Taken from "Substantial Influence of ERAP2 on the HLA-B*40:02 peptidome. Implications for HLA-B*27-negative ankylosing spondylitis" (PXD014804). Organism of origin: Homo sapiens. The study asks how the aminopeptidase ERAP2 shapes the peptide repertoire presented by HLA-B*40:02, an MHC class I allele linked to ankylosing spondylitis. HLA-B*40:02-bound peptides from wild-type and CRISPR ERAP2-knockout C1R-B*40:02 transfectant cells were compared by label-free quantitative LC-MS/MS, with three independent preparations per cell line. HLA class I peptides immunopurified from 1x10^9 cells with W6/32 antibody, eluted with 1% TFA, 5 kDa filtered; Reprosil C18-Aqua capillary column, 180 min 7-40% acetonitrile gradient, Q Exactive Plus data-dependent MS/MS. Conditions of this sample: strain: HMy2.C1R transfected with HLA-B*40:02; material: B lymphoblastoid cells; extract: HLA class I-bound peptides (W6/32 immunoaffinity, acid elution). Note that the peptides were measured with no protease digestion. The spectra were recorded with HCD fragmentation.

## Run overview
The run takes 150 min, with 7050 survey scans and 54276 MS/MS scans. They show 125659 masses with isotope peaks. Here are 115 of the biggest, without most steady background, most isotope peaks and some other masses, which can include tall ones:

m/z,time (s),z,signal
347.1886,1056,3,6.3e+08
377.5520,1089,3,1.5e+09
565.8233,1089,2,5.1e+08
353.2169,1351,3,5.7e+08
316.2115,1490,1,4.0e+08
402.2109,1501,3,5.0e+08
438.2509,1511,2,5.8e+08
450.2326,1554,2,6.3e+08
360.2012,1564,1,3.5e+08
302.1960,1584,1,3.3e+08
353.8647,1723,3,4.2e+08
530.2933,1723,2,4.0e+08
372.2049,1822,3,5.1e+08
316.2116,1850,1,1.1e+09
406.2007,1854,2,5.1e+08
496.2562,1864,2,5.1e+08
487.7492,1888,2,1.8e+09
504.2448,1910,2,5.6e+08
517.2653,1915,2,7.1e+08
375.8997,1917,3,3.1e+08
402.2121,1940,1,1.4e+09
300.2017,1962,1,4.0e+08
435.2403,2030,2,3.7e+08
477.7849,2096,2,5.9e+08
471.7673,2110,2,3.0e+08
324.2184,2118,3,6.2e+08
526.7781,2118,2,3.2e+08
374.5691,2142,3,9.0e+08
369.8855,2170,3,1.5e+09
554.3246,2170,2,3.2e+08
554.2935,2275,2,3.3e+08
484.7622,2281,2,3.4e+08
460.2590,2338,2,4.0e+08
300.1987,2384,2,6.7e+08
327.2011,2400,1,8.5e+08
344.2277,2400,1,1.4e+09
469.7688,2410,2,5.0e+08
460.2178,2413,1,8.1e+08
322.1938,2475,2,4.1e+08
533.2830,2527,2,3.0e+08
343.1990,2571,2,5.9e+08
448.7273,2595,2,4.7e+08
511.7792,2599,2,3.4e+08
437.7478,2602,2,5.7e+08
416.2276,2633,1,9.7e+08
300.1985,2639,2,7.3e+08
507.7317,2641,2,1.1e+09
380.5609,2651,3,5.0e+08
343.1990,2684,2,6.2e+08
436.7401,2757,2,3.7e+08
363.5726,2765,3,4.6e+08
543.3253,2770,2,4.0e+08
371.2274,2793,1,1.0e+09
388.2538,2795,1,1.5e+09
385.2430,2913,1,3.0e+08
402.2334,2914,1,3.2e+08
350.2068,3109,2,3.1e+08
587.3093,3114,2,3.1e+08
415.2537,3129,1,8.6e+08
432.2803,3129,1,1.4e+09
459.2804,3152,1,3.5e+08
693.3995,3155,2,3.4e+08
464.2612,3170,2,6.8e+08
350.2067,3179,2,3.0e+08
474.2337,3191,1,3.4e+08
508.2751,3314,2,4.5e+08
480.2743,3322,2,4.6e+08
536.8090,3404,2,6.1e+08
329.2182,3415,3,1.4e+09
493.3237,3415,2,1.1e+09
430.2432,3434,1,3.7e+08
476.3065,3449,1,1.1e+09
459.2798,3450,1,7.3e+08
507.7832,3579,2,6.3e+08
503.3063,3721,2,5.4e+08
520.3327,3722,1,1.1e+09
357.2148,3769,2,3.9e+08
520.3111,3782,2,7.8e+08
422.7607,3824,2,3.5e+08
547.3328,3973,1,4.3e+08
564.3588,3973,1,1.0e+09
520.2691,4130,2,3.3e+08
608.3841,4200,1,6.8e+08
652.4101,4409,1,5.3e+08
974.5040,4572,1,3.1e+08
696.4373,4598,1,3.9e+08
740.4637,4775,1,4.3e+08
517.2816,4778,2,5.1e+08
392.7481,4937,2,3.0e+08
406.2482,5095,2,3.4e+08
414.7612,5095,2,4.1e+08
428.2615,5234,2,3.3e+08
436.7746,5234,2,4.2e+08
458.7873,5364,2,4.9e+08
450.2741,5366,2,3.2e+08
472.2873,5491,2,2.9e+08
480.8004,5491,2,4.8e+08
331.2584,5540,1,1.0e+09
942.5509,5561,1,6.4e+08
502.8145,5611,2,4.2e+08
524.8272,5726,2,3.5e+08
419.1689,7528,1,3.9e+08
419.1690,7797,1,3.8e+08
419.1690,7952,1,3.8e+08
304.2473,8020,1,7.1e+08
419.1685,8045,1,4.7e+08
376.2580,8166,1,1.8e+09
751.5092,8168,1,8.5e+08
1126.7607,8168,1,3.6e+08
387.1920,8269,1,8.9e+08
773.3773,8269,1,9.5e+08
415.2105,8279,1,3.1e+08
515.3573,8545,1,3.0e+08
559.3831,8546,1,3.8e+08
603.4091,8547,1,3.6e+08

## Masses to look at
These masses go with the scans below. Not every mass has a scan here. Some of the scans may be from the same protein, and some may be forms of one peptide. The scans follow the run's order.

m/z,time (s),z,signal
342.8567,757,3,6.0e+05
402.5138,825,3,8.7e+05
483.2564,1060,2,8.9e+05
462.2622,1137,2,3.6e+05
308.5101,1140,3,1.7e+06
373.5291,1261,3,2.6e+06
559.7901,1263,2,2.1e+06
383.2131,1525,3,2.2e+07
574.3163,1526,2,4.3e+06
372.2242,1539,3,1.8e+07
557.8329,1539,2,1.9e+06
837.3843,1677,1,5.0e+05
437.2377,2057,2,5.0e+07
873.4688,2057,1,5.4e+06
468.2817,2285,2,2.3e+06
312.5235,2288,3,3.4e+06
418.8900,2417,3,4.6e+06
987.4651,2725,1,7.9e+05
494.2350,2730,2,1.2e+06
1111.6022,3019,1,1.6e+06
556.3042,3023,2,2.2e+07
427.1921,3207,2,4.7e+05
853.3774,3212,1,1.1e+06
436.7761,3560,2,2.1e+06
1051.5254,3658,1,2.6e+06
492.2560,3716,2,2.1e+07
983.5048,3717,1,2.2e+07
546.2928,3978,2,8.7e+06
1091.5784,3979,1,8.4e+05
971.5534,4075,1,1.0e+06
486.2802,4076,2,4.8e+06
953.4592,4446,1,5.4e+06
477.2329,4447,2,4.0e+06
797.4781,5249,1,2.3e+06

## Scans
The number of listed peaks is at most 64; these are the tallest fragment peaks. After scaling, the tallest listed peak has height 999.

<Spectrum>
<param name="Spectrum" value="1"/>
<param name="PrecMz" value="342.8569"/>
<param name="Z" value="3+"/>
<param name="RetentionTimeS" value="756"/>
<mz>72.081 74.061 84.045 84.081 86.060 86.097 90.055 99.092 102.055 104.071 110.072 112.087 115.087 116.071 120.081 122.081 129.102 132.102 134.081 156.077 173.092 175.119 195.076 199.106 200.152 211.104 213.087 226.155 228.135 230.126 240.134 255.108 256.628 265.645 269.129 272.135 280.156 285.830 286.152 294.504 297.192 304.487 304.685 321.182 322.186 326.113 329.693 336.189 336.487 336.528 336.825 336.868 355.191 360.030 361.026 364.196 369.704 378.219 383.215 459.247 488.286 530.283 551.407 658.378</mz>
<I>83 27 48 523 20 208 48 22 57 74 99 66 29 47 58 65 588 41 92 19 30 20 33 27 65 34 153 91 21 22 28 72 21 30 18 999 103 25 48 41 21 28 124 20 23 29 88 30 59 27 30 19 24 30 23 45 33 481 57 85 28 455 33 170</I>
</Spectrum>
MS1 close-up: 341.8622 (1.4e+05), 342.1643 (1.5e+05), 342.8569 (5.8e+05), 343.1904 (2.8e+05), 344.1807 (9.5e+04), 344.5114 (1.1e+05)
Assignments:
84.081: imm K-17
110.072: imm H
112.087: imm R-17
120.081: imm F
213.087: int DP
226.155: int PK
230.126: y3^2+
255.108: b2-17
265.645: y4^2+
272.135: b2
297.192: int PKA
321.182: y5-17^2+
322.186: y2
329.693: y5^2+
369.704: y6-17^2+
378.219: y6^2+
459.247: y3
530.283: y4
658.378: y5
Putative peptide: RDPKAHRF
Certainty: very strong, 99%
Alternatives: none found
Protein: E3 SUMO-protein ligase RanBP2 (RANBP2, P49792) (or a close relative)

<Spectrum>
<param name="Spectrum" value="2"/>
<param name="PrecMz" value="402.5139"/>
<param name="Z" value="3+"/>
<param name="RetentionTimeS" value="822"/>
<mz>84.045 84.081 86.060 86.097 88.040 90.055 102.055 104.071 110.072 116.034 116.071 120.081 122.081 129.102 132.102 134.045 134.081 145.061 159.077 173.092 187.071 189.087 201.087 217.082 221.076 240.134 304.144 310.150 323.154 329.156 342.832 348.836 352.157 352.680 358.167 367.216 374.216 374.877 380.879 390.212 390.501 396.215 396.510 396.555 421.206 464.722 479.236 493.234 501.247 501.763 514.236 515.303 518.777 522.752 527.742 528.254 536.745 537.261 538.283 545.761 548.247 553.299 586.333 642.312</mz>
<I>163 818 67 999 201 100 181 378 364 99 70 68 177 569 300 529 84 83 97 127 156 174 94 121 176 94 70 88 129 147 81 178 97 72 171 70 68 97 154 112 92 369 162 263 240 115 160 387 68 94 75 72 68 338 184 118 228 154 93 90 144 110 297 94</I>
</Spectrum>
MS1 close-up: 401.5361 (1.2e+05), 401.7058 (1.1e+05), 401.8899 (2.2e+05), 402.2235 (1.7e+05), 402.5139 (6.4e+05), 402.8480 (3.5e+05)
Assignments:
84.045: imm E-18
88.040: imm D
102.055: imm E
110.072: imm H
116.034: y1-18
120.081: imm F
134.045: y1
221.076: y2
352.680: b5^2+
396.510: prec-18^3+
421.206: b6^2+
464.722: b7^2+
493.234: b8^2+
527.742: b9-18^2+
536.745: b9^2+
548.247: b4
Putative peptide: REFDRHSGSD
Certainty: very strong, 99%
Alternatives: none found
Protein: SERPINE1 mRNA-binding protein 1 (SERBP1, Q8NC51)

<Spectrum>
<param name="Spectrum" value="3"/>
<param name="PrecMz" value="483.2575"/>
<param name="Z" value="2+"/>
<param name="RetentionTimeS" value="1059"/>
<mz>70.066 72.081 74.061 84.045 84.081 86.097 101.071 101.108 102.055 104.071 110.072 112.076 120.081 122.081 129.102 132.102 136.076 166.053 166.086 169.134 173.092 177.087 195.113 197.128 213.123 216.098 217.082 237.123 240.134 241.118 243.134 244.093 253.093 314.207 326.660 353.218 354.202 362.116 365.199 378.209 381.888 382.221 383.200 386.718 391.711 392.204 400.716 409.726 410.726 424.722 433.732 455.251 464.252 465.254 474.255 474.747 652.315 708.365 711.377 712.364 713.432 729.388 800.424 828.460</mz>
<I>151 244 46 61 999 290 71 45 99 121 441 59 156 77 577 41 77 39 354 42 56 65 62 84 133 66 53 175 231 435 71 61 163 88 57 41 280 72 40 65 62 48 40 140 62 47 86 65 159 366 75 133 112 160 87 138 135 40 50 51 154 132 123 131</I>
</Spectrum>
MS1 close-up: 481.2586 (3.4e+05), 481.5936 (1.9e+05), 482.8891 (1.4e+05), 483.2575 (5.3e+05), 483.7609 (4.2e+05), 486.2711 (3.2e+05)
Assignments:
84.045: imm E-18
84.081: imm K-17
101.071: imm Q
101.108: a1
102.055: imm E
120.081: imm F
166.086: y1
216.098: int SGA
237.123: y2
240.134: b2-18
241.118: b2-17
365.199: b7^2+
391.711: b8-18^2+
392.204: b8-17^2+
400.716: b8^2+
474.255: prec-18^2+
474.747: prec-17^2+
708.365: y7
711.377: b7-18
712.364: b7-17
729.388: b7
800.424: b8
Putative peptide: KEKQSGAAF
Certainty: strong, 90%
Alternatives: none found
Protein: Adenylate cyclase type 3 (ADCY3, O60266)

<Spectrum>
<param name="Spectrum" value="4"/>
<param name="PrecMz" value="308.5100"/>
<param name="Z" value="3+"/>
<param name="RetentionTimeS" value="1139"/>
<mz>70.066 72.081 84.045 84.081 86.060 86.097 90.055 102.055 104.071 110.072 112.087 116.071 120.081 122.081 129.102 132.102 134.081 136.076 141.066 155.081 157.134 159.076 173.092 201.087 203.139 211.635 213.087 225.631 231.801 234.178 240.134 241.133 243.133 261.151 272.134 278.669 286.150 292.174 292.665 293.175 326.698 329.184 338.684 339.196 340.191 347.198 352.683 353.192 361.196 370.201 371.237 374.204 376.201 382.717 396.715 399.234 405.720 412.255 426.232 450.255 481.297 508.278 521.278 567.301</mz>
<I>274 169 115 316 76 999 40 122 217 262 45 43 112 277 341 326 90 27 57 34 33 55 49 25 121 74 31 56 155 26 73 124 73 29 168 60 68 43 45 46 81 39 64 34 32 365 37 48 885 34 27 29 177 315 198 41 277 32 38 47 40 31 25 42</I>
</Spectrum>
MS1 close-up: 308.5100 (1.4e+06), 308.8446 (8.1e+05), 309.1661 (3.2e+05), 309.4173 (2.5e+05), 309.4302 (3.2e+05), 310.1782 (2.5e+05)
Assignments:
72.081: imm V
86.097: imm L/I
110.072: imm H
112.087: imm R-17
132.102: y1
203.139: y2
243.133: b4^2+
272.134: b2
292.665: b5^2+
326.698: y6^2+
352.683: b6-17^2+
361.196: b6^2+
396.715: b7^2+
450.255: int GRVH
567.301: b5-17
Putative peptide: RDGRVHAL
Certainty: very strong, 99%
Alternatives: none found
Protein: Vacuolar protein sorting-associated protein 11 homolog (VPS11, Q9H270)

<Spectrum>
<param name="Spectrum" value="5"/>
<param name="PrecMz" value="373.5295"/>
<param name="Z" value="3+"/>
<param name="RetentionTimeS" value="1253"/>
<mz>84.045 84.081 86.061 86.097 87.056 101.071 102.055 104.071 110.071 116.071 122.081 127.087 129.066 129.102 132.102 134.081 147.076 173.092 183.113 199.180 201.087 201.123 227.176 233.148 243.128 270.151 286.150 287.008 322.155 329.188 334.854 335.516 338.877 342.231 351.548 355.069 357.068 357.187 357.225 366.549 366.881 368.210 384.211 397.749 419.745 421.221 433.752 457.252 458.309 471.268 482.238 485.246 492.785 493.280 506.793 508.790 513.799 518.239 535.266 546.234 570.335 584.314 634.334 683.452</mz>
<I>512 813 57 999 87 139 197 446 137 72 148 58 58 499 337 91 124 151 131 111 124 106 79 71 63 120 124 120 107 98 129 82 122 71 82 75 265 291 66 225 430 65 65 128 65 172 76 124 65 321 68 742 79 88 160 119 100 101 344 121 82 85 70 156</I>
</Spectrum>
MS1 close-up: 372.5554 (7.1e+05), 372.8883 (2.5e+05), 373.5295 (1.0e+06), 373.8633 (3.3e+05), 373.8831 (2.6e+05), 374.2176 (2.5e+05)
Assignments:
84.045: imm E-18
87.056: imm N
101.071: imm Q
102.055: imm E
243.128: b4^2+
286.150: b2
322.155: y2
357.187: b3
357.225: y3-64
421.221: y3
457.252: a4
471.268: y4-64
485.246: b4
518.239: y4-17
535.266: y4
570.335: y5-64
584.314: b5
634.334: y5
Putative peptide: REAQVNVRM(ox)
Certainty: very strong, 99%
Alternatives: none found
Protein: Thyroid hormone receptor-associated protein 3 (THRAP3, Q9Y2W1)

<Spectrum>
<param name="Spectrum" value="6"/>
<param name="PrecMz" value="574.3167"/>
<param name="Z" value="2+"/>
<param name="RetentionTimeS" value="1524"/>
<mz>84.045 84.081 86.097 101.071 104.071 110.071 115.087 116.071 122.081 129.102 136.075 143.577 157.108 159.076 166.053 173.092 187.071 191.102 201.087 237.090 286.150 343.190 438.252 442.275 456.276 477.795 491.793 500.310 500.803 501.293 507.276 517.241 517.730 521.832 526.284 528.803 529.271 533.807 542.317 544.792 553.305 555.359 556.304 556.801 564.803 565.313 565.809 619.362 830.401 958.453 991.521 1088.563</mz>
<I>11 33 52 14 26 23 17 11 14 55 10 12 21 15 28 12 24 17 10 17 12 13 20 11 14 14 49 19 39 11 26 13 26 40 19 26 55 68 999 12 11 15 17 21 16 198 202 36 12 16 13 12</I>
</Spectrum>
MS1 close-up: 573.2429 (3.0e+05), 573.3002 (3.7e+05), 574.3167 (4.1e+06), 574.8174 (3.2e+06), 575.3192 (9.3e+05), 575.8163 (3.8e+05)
Assignments:
84.045: imm E-18
84.081: imm K-17
86.097: imm L/I
166.053: y1
173.092: y2-64
237.090: y2
286.150: b2
343.190: b5^2+
456.276: b7^2+
491.793: b8^2+
529.271: b4
542.317: prec-64^2+
555.359: y5-64
565.313: prec-18^2+
565.809: prec-17^2+
619.362: y5
991.521: y8
Putative peptide: REKDRLLAM(ox)
Certainty: very strong, 99%
Alternatives: none found
Protein: THAP domain-containing protein 11 (THAP11, Q96EK4)

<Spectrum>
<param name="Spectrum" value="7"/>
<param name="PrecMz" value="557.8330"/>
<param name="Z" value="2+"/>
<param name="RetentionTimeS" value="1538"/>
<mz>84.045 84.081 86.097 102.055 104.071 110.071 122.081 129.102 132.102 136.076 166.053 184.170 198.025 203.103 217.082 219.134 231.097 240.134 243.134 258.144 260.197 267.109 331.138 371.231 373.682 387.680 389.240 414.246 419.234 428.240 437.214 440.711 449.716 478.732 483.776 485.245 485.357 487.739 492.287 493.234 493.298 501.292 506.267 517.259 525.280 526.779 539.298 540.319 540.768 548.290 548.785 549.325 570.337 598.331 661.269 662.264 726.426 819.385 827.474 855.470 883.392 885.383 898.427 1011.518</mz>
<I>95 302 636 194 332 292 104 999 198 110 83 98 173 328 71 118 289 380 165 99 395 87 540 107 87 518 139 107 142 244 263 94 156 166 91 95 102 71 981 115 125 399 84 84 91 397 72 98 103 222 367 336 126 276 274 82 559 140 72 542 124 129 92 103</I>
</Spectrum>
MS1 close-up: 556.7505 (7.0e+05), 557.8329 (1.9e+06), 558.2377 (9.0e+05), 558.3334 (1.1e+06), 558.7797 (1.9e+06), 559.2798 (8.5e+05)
Assignments:
84.045: imm E-18
84.081: imm K-17
86.097: imm L/I
102.055: imm E
132.102: y1
260.197: y2
371.231: y3-18
389.240: y3
419.234: b7-18^2+
428.240: b7^2+
483.776: b8-17^2+
485.245: b4
492.287: b8^2+
549.325: prec-17^2+
570.337: a5
598.331: b5
726.426: b6
827.474: a7
855.470: b7
Putative peptide: REAQIKEKL
Certainty: strong, 95%
Alternatives: none found
Protein: Tether containing UBX domain for GLUT4 (ASPSCR1, Q9BZE9)

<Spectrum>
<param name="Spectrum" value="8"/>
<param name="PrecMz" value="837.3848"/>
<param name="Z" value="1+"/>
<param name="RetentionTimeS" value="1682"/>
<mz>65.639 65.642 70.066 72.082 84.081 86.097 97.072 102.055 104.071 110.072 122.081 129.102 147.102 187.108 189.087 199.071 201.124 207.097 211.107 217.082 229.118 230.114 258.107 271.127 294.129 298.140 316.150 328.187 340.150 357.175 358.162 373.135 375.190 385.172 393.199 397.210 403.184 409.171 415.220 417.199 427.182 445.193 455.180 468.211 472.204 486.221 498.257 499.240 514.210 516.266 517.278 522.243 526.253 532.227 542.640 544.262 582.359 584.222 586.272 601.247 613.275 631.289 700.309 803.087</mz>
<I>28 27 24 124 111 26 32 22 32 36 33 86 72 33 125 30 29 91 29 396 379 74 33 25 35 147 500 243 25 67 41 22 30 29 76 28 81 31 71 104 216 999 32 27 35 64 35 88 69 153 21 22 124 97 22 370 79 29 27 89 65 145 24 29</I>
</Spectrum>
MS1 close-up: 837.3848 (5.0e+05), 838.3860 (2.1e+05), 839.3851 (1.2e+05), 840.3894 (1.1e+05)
Assignments:
72.082: imm V
102.055: imm E
187.108: int VS
189.087: a2
201.124: int EV-28
207.097: y2
211.107: int EV-18
217.082: b2
229.118: int EV
294.129: y3
316.150: b3
328.187: int VEV
340.150: int EVE-18
358.162: int EVE
375.190: y4-18
393.199: y4
403.184: int EVSS
415.220: int VEVS
417.199: a4
427.182: b4-18
445.193: b4
516.266: a5
522.243: y5
526.253: b5-18
544.262: b5
631.289: b6
700.309: b7-18
Putative peptide: SEVEVSST
Certainty: very strong, 99%
Alternatives: none found
Protein: E3 SUMO-protein ligase RanBP2 (RANBP2, P49792) (or a close relative)

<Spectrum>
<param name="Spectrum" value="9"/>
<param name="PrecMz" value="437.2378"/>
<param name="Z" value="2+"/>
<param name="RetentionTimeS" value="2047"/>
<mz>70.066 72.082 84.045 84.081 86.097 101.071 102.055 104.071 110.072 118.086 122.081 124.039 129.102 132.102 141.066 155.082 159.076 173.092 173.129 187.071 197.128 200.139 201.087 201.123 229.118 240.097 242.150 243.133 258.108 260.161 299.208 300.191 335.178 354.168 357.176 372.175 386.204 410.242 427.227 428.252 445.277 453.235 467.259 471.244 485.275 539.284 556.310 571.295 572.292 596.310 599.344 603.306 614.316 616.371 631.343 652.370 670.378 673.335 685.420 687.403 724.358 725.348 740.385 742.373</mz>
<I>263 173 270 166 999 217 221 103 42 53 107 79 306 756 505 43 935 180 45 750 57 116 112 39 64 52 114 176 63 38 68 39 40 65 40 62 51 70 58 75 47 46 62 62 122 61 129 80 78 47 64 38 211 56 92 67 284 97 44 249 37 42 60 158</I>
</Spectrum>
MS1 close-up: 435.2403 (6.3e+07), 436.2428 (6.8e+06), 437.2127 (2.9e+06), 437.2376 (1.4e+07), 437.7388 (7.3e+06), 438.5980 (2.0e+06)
Assignments:
72.082: imm V
84.045: imm E-18
84.081: imm K-17
86.097: imm L/I
101.071: imm Q
102.055: imm E
132.102: y1
159.076: a2
173.092: int EA-28
187.071: b2
200.139: int AK
201.087: int EA
201.123: int VE-28
229.118: int VE
240.097: b3-18
242.150: y2-18
243.133: y2-17
258.108: b3
260.161: y2
299.208: int AKV
357.176: int VEQ
372.175: y3-17
386.204: b4
428.252: int EAKV
467.259: b5-18
471.244: y4-17
485.275: b5
596.310: b6-18
599.344: y5-17
614.316: b6
616.371: y5
670.378: y6-17
687.403: y6
724.358: b7-18
725.348: b7-17
742.373: b7
Putative peptide: GEAKVEQL
Certainty: very strong, 99%
Alternatives: none found
Protein: E3 SUMO-protein ligase RanBP2 (RANBP2, P49792)

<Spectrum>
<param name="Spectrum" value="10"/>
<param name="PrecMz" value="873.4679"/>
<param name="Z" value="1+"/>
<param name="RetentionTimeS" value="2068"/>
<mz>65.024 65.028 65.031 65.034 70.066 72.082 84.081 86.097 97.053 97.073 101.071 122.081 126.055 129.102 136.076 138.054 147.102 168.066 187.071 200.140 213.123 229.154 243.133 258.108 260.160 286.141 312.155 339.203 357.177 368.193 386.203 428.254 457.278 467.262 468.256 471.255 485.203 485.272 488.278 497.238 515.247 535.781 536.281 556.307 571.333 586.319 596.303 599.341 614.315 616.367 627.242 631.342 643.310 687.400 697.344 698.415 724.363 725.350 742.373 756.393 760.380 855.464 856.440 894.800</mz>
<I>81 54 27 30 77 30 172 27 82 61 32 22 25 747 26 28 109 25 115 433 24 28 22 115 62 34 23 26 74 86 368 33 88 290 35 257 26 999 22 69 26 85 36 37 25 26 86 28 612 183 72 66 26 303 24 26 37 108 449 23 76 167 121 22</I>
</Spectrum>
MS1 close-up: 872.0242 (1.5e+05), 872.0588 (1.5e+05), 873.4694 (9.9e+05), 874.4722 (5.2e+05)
The same neutral mass as scan 9, at another charge and at about the same time. Shared peaks include scan 9's b3, b4, b5, b6, b7, y2, y5 and y6.
Assignments:
72.082: imm V
84.081: imm K-17
86.097: imm L/I
101.071: imm Q
187.071: b2
200.140: int AK
258.108: b3
260.160: y2
357.177: int VEQ
368.193: b4-18
386.203: b4
428.254: int EAKV
457.278: a5
467.262: b5-18
485.272: b5
586.319: a6
596.303: b6-18
599.341: y5-17
614.315: b6
616.367: y5
687.400: y6
724.363: b7-18
725.350: b7-17
742.373: b7
855.464: prec-18
856.440: prec-17
Putative peptide: GEAKVEQL
Certainty: very strong, 99%
Alternatives: none found
Protein: E3 SUMO-protein ligase RanBP2 (RANBP2, P49792)

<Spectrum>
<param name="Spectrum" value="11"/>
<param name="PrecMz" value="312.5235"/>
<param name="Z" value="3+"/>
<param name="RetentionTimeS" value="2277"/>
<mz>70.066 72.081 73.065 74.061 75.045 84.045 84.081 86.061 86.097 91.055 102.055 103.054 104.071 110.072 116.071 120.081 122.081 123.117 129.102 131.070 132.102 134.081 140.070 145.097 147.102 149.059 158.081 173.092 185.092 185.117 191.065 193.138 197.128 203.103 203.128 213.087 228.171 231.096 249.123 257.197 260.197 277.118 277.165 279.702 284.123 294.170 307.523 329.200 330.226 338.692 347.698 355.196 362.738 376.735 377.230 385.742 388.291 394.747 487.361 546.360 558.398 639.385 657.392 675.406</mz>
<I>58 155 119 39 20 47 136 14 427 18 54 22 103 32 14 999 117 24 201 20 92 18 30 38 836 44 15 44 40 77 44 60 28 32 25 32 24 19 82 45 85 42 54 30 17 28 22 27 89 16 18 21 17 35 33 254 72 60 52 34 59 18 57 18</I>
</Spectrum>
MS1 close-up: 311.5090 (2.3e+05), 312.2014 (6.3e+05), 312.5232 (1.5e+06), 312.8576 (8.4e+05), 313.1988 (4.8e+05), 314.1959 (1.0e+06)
Assignments:
72.081: imm V
74.061: imm T
84.045: imm E-18
84.081: imm K-17
86.097: imm L/I
102.055: imm E
120.081: imm F
132.102: y1
145.097: int TA-28
173.092: int TA
203.103: int ET-28
213.087: int ET-18
228.171: int VK
231.096: int ET
249.123: a2
257.197: int KK
260.197: y2
277.118: b2
279.702: y5^2+
330.226: y6^2+
385.742: y7-18^2+
388.291: y3
394.747: y7^2+
487.361: y4
558.398: y5
Putative peptide: FETAVKKL
Certainty: very strong, 99%
Alternatives: none found
Protein: E3 SUMO-protein ligase RanBP2 (RANBP2, P49792)

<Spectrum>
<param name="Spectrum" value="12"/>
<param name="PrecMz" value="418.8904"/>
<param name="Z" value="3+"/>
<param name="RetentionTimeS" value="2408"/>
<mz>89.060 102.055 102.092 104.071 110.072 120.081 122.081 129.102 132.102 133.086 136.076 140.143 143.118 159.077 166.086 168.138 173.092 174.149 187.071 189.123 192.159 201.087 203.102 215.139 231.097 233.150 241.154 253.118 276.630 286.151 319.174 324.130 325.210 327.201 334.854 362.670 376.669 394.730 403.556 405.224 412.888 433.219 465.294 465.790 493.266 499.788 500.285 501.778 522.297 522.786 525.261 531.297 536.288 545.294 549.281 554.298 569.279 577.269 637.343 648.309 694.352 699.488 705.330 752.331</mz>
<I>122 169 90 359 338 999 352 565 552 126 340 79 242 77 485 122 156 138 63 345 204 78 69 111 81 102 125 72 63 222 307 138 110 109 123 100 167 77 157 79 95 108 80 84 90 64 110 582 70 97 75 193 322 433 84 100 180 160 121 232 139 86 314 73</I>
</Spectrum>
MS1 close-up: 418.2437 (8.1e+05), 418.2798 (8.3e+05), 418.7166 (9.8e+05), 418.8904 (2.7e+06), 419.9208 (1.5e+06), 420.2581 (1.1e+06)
Assignments:
102.055: imm E
120.081: imm F
166.086: y1
253.118: y2
286.151: b2
394.730: b6^2+
405.224: a3
412.888: prec-18^3+
433.219: b3
493.266: b8-17^2+
501.778: b8^2+
536.288: b9-18^2+
545.294: b9^2+
694.352: y6
Putative peptide: REFKARVDSF
Certainty: very strong, 99%
Alternatives: none found
Protein: Arginine-glutamic acid dipeptide repeats protein (RERE, Q9P2R6)

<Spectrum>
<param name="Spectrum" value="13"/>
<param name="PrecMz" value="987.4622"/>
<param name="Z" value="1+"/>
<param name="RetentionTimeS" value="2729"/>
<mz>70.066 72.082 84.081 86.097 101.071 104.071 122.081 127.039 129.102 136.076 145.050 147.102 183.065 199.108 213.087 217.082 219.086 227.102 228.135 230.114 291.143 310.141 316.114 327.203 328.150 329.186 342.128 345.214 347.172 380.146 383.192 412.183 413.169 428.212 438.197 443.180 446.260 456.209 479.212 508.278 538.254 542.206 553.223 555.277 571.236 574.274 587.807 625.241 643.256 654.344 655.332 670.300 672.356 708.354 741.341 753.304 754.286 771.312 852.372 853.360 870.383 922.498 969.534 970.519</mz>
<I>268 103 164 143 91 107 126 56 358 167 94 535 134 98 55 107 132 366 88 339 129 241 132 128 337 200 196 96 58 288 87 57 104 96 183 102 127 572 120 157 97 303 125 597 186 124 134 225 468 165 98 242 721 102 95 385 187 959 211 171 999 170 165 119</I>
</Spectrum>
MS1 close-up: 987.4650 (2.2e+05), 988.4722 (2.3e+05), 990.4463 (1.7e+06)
Assignments:
70.066: imm P
72.082: imm V
101.071: imm Q
199.108: int PE-28
213.087: int DP
227.102: int PE
228.135: int QV
230.114: int TQ
310.141: int PET-18
316.114: b3
327.203: y3-18
328.150: int PET
342.128: int EDP
345.214: y3
413.169: b4
443.180: int DPET
446.260: y4
456.209: int PETQ
542.206: b5
555.277: int PETQV
625.241: b6-18
643.256: b6
654.344: y6-18
655.332: y6-17
672.356: y6
753.304: b7-18
754.286: b7-17
771.312: b7
852.372: b8-18
853.360: b8-17
870.383: b8
Putative peptide: AEDPETQVV
Certainty: very strong, 99%
Alternatives: none found
Protein: Talin-1 (TLN1, Q9Y490)

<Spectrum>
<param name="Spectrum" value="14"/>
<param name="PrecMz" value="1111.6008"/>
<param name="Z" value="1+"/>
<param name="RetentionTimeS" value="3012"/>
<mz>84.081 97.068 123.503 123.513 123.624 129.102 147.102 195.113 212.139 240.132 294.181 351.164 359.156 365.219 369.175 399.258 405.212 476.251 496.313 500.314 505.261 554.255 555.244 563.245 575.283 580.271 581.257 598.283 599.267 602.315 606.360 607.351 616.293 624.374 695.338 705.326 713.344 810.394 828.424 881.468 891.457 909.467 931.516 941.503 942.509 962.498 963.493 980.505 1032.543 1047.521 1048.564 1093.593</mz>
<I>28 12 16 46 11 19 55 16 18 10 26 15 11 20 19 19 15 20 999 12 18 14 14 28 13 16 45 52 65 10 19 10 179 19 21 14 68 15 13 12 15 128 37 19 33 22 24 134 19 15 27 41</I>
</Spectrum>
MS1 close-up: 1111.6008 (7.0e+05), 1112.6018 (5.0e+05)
Assignments:
84.081: imm K-17
195.113: int PP
294.181: int PPV
359.156: int ETQ
365.219: int PPVA
399.258: y4
496.313: y5
598.283: b5-18
599.267: b5-17
607.351: y6-17
616.293: b5
624.374: y6
695.338: b6-18
713.344: b6
810.394: b7
881.468: a8
891.457: b8-18
909.467: b8
962.498: b9-18
963.493: b9-18 M+1
980.505: b9
1093.593: prec-18
Putative peptide: KEETQPPVAL
Certainty: very strong, 99%
Alternatives: none found
Protein: SERPINE1 mRNA-binding protein 1 (SERBP1, Q8NC51)

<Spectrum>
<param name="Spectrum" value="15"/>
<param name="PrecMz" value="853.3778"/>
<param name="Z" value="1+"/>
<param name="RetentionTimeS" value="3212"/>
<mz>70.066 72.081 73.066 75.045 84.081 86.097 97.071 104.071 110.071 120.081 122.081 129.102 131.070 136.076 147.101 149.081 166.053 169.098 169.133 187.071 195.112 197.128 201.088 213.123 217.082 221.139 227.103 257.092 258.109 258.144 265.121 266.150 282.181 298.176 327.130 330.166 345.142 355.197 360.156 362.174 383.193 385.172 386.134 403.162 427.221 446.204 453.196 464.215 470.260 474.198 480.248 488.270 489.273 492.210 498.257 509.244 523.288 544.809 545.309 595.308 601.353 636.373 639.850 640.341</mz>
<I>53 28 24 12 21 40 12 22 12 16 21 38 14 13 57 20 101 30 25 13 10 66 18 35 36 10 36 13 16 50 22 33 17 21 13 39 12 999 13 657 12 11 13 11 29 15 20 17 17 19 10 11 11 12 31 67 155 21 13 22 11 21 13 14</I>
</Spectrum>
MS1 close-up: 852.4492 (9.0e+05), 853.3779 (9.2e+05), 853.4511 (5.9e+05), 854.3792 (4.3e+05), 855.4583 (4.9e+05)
Assignments:
70.066: imm P
72.081: imm V
120.081: imm F
166.053: y1
187.071: b2
258.109: b3
265.121: y2
298.176: y3-64
327.130: b4-18
345.142: b4
362.174: y3
464.215: a5
474.198: b5-18
492.210: b5
509.244: y4
Putative peptide: GEASFPVM(ox)
Certainty: very strong, 99%
Alternatives: none found
Protein: TRPM8 channel-associated factor 1 (TCAF1, Q9Y4C2)

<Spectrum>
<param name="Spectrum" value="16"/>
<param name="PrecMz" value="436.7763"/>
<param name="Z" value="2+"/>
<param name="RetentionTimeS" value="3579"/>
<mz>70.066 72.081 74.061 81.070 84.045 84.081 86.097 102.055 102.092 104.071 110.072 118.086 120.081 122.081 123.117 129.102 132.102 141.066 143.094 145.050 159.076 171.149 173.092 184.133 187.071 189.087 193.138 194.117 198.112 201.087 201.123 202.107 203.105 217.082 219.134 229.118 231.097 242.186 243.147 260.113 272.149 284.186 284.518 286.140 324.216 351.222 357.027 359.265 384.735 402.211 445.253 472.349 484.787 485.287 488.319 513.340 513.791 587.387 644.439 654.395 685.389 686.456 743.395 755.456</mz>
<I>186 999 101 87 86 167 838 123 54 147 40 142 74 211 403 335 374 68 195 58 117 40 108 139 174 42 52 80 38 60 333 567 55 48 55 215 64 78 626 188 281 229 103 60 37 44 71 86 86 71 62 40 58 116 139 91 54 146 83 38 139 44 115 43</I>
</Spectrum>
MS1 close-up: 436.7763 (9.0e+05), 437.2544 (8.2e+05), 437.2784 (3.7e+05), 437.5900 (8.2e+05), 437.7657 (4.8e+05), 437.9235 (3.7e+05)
Assignments:
72.081: imm V
74.061: imm T
84.045: imm E-18
84.081: imm K-17
86.097: imm L/I
102.055: imm E
132.102: y1
201.123: a2
229.118: b2
359.265: y3
472.349: y4
644.439: y6
Putative peptide: VETAIKVL
Certainty: strong, 85%
Alternatives: none found
Protein: Vacuolar protein sorting-associated protein 11 homolog (VPS11, Q9H270)

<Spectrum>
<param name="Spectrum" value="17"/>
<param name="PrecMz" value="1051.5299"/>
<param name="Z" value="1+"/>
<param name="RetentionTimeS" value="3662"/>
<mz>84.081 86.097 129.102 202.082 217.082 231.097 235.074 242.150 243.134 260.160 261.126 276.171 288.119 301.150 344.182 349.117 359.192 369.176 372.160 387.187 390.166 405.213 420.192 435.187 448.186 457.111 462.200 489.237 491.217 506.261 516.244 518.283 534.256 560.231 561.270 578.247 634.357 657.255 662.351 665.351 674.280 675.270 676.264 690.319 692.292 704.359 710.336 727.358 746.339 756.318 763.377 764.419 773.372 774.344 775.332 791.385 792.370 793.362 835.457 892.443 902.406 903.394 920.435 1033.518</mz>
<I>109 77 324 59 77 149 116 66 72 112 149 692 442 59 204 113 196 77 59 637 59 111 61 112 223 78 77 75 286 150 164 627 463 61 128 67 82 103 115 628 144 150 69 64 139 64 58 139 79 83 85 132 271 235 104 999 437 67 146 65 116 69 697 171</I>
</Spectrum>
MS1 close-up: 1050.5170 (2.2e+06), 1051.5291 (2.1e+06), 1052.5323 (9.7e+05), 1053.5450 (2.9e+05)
Assignments:
84.081: imm K-17
86.097: imm L/I
217.082: b2
243.134: y2-18
276.171: int FK
288.119: b3
359.192: a4
369.176: b4-18
387.187: b4
405.213: int FKE
506.261: a5
516.244: b5-18
518.283: y4
534.256: b5
634.357: a6
662.351: b6
665.351: y5
764.419: y6
835.457: y7
892.443: a8
920.435: b8
1033.518: prec-18
Putative peptide: SEAVFKEEL
Certainty: very strong, 99%
Alternatives: none found
Protein: Centrosomal protein of 104 kDa (CEP104, O60308)
Another precursor seems to contribute: TEIM(ox)SNVQL, 1+, precursor 1050.51. Ions: b2 231.097, y2 260.160, b3 344.182, b4 491.217, b5 578.247, b6 692.292

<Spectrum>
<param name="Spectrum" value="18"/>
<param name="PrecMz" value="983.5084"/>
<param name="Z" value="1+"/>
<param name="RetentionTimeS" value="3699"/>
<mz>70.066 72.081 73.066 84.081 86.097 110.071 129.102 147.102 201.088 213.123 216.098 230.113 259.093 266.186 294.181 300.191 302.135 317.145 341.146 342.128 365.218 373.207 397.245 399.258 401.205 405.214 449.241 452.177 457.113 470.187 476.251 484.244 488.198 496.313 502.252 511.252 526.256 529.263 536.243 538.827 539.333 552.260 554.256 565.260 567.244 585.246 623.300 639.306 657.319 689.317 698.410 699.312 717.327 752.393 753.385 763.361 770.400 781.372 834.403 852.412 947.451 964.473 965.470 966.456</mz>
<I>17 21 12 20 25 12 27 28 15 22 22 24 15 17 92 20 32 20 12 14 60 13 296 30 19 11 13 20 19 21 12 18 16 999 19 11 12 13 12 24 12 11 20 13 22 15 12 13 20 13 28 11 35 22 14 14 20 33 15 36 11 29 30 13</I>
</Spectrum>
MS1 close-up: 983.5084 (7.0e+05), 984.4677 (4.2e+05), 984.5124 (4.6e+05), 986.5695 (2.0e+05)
Relative to scan 14, this peptide measures about 128.09 Da lighter. Recurring here: that scan's y4 and y5. Shifted by that mass: scan 14's b5 to 488.198 (b4 here), b6 to 585.246 (b5 here), b8 to 781.372 (b7 here), b9 to 852.412 (b8 here).
Assignments:
70.066: imm P
72.081: imm V
86.097: imm L/I
230.113: int TQ
259.093: b2
294.181: int PPV
365.218: int PPVA
399.258: y4
470.187: b4-18
488.198: b4
496.313: y5
567.244: b5-18
585.246: b5
763.361: b7-18
781.372: b7
834.403: b8-18
852.412: b8
Putative peptide: EETQPPVAL
Certainty: very strong, 99%
Alternatives: none found
Protein: SERPINE1 mRNA-binding protein 1 (SERBP1, Q8NC51)

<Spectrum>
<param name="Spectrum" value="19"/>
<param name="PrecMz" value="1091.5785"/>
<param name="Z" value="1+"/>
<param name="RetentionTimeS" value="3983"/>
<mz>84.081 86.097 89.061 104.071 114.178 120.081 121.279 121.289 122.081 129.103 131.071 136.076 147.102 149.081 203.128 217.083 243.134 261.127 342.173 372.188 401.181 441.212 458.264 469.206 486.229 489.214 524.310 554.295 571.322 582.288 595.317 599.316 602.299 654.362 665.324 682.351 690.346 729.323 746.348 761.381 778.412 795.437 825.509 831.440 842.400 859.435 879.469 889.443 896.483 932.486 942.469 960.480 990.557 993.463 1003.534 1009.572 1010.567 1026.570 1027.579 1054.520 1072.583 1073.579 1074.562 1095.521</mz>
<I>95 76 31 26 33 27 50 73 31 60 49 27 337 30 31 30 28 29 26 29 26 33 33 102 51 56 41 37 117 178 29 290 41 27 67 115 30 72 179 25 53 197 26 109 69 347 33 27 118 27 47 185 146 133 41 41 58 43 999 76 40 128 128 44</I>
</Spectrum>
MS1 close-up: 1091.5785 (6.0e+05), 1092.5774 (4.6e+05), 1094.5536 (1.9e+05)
Assignments:
84.081: imm K-17
86.097: imm L/I
372.188: b3
469.206: b4-17
486.229: b4
489.214: int NNIM(ox)
571.322: a5
582.288: b5-17
599.316: b5
682.351: b6-64
729.323: b6-17
746.348: b6
795.437: b7-64
831.440: a7
842.400: b7-17
859.435: b7
896.483: b8-64
932.486: a8
942.469: b8-18
960.480: b8
1027.579: prec-64
1074.562: prec-17
Putative peptide: KENNIM(ox)ITL
Certainty: very strong, 99%
Alternatives: none found
Protein: STE20-like serine/threonine-protein kinase (SLK, Q9H2G2)

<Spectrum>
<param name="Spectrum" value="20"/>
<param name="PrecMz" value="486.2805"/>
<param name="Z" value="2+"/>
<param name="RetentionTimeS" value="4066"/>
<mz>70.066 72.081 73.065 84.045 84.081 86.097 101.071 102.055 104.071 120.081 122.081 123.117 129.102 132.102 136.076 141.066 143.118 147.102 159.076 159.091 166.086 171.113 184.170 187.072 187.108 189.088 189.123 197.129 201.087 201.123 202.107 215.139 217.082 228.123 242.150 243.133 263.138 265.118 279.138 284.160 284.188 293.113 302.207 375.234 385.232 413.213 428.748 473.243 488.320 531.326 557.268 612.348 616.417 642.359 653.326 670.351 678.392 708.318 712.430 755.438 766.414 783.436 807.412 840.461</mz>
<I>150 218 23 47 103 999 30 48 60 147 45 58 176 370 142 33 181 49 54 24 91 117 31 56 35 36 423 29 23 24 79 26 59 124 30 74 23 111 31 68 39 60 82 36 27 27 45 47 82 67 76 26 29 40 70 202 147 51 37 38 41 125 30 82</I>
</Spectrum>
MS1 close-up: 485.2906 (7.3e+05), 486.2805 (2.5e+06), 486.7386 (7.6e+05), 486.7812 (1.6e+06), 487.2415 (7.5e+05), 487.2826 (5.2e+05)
Assignments:
84.045: imm Q-17
84.081: imm K-17
86.097: imm L/I
101.071: imm Q
132.102: y1
159.076: int DA-28
171.113: y2-18
187.072: int DA
189.123: y2
279.138: b5^2+
302.207: y3
557.268: b5
642.359: a6
653.326: b6-17
670.351: b6
755.438: a7
766.414: b7-17
783.436: b7
840.461: b8
Putative peptide: KDAQNLIGI
Certainty: moderate, 65%
Alternatives: KENQGILGL (very weak, 15%)
Different peptides fit this precursor.

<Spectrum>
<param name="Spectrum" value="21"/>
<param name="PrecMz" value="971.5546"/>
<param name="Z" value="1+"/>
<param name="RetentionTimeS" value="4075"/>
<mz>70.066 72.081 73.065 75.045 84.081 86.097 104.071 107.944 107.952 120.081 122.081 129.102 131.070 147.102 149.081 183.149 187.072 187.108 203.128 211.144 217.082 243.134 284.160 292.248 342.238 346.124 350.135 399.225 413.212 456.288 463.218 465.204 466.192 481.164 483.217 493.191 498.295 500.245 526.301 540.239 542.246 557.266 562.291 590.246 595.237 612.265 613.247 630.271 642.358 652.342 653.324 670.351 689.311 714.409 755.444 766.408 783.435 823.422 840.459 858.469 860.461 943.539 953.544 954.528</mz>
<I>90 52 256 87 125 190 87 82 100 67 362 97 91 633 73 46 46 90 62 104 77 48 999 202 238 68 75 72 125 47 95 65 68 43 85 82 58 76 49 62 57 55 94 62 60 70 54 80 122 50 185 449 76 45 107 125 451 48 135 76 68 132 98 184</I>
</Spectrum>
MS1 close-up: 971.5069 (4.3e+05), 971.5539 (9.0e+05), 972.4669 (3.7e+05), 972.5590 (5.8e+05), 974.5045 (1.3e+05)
Assignments:
84.081: imm K-17
86.097: imm L/I
413.212: int NQGI
483.217: b4-17
500.245: b4
540.239: b5-17
557.266: b5
642.358: a6
652.342: b6-18
653.324: b6-17
670.351: b6
714.409: y7
755.444: a7
766.408: b7-17
783.435: b7
823.422: b8-17
840.459: b8
953.544: prec-18
954.528: prec-17
Putative peptide: KENQGILGL
Certainty: strong, 95%
Alternatives: none found
Protein: E3 ubiquitin-protein ligase Arkadia (RNF111, Q6ZNA4)
Another precursor seems to contribute: SEEFPVPPA, 1+, precursor 972.47. Ions: y2 187.108, b2 217.082, y3 284.160, b3 346.124, b4 493.191, b5 590.246, b6 689.311

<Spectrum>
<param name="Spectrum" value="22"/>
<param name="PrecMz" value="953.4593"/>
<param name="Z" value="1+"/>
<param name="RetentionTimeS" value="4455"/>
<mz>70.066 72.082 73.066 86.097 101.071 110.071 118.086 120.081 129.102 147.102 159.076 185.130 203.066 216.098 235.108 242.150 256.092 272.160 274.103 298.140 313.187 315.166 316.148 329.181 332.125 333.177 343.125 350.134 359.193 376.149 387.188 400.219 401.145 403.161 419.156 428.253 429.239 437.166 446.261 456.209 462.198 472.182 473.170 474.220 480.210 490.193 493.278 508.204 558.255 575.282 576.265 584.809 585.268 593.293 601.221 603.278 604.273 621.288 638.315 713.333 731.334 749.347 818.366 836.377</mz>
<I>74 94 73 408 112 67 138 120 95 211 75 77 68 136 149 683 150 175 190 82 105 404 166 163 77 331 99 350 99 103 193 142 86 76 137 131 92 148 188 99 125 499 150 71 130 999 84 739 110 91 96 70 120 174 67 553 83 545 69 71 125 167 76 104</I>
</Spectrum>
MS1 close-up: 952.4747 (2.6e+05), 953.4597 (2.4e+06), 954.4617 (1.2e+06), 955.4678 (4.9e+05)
Assignments:
72.082: imm V
86.097: imm L/I
101.071: imm Q
118.086: y1
120.081: imm F
159.076: int SA
185.130: int AL
203.066: int DS
216.098: int QS
235.108: b2
242.150: int LQ
256.092: int DSA-18
272.160: int SAL
274.103: int DSA
313.187: int ALQ
315.166: y3-18
329.181: int LQS
333.177: y3
350.134: b3
387.188: int DSAL
400.219: int SALQ
419.156: b4-18
428.253: y4-18
429.239: y4-17
437.166: b4
446.261: y4
480.210: a5
490.193: b5-18
508.204: b5
593.293: a6
603.278: b6-18
621.288: b6
731.334: b7-18
749.347: b7
818.366: b8-18
836.377: b8
Putative peptide: SFDSALQSV
Certainty: very strong, 98%
Alternatives: none found
Protein: E3 SUMO-protein ligase RanBP2 (RANBP2, P49792)

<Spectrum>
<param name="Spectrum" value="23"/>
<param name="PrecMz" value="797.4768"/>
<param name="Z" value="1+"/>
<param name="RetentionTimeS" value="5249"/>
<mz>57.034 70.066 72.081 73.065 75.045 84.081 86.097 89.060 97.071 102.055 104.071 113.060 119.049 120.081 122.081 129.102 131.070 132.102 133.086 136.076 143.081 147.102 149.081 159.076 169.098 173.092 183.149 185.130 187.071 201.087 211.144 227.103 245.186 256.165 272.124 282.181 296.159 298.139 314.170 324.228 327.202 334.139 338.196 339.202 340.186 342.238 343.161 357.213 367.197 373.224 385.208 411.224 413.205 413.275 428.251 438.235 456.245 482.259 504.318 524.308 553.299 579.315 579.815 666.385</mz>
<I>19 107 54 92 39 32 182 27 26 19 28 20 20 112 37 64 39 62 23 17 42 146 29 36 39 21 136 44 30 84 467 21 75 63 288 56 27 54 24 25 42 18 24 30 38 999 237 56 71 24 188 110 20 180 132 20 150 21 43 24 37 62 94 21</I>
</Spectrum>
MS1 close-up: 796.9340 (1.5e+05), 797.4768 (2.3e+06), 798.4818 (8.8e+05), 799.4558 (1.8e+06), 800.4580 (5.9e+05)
Assignments:
70.066: imm P
86.097: imm L/I
102.055: imm E
132.102: y1
169.098: int AP
173.092: a2
183.149: int PL-28
185.130: int AL
201.087: b2
211.144: int PL
245.186: y2
256.165: int ALA
272.124: b3
282.181: int LAP
296.159: int EAL-18
314.170: int EAL
324.228: y3-18
342.238: y3
357.213: a4
367.197: b4-18
385.208: b4
413.275: y4
428.251: a5
438.235: b5-18
456.245: b5
553.299: b6
666.385: b7
Putative peptide: AEALAPLL
Certainty: strong, 95%
Alternatives: none found
Protein: Serine/threonine-protein phosphatase 6 regulatory ankyrin repeat subunit C (ANKRD52, Q8NB46)

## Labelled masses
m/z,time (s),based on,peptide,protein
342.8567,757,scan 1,RDPKAHRF,RANBP2 (or a close relative)
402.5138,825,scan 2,REFDRHSGSD,SERBP1
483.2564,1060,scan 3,KEKQSGAAF,ADCY3
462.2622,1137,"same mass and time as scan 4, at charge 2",RDGRVHAL,VPS11
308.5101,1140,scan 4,RDGRVHAL,VPS11
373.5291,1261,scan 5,REAQVNVRM(ox),THRAP3
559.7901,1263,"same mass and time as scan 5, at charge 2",REAQVNVRM(ox),THRAP3
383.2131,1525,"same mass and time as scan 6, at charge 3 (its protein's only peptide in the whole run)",REKDRLLAM(ox),THAP11 (rests on one peptide)
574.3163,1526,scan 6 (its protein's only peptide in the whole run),REKDRLLAM(ox),THAP11 (rests on one peptide)
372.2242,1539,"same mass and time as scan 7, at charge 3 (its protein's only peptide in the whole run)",REAQIKEKL,ASPSCR1 (rests on one peptide)
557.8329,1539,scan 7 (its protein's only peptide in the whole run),REAQIKEKL,ASPSCR1 (rests on one peptide)
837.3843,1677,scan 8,SEVEVSST,RANBP2 (or a close relative)
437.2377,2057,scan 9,GEAKVEQL,RANBP2
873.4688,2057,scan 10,GEAKVEQL,RANBP2
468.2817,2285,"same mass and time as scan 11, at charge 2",FETAVKKL,RANBP2
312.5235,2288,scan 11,FETAVKKL,RANBP2
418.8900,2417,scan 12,REFKARVDSF,RERE
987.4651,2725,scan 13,AEDPETQVV,TLN1
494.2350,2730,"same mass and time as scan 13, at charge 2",AEDPETQVV,TLN1
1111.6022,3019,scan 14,KEETQPPVAL,SERBP1
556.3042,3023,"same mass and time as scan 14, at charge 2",KEETQPPVAL,SERBP1
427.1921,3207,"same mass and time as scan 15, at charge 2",GEASFPVM(ox),TCAF1
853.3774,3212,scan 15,GEASFPVM(ox),TCAF1
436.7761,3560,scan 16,VETAIKVL,VPS11
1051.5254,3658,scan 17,SEAVFKEEL,CEP104
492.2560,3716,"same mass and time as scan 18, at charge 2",EETQPPVAL,SERBP1
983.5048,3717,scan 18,EETQPPVAL,SERBP1
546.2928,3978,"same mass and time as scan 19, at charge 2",KENNIM(ox)ITL,SLK
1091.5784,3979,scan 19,KENNIM(ox)ITL,SLK
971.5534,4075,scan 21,KENQGILGL,RNF111
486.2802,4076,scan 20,KDAQNLIGI (uncertain),-
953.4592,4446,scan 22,SFDSALQSV,RANBP2
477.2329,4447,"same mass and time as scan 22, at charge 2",SFDSALQSV,RANBP2
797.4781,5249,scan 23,AEALAPLL,ANKRD52

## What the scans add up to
- Scans 1, 8, 9, 10, 11 and 22: 5 peptides of E3 SUMO-protein ligase RanBP2 (RANBP2, P49792). These scans cover residues 58-65, 261-269, 2493-2500, 2677-2684 and 3013-3020 of its 3224 residues. 2 of the peptides could also come from a close relative.
- Scans 2, 14 and 18: 3 peptides of SERPINE1 mRNA-binding protein 1 (SERBP1, Q8NC51). These scans cover residues 92-101 and 191-200 of its 408 residues.
- Scans 4 and 16: 2 peptides of Vacuolar protein sorting-associated protein 11 homolog (VPS11, Q9H270). These scans cover residues 345-352 and 486-493 of its 941 residues.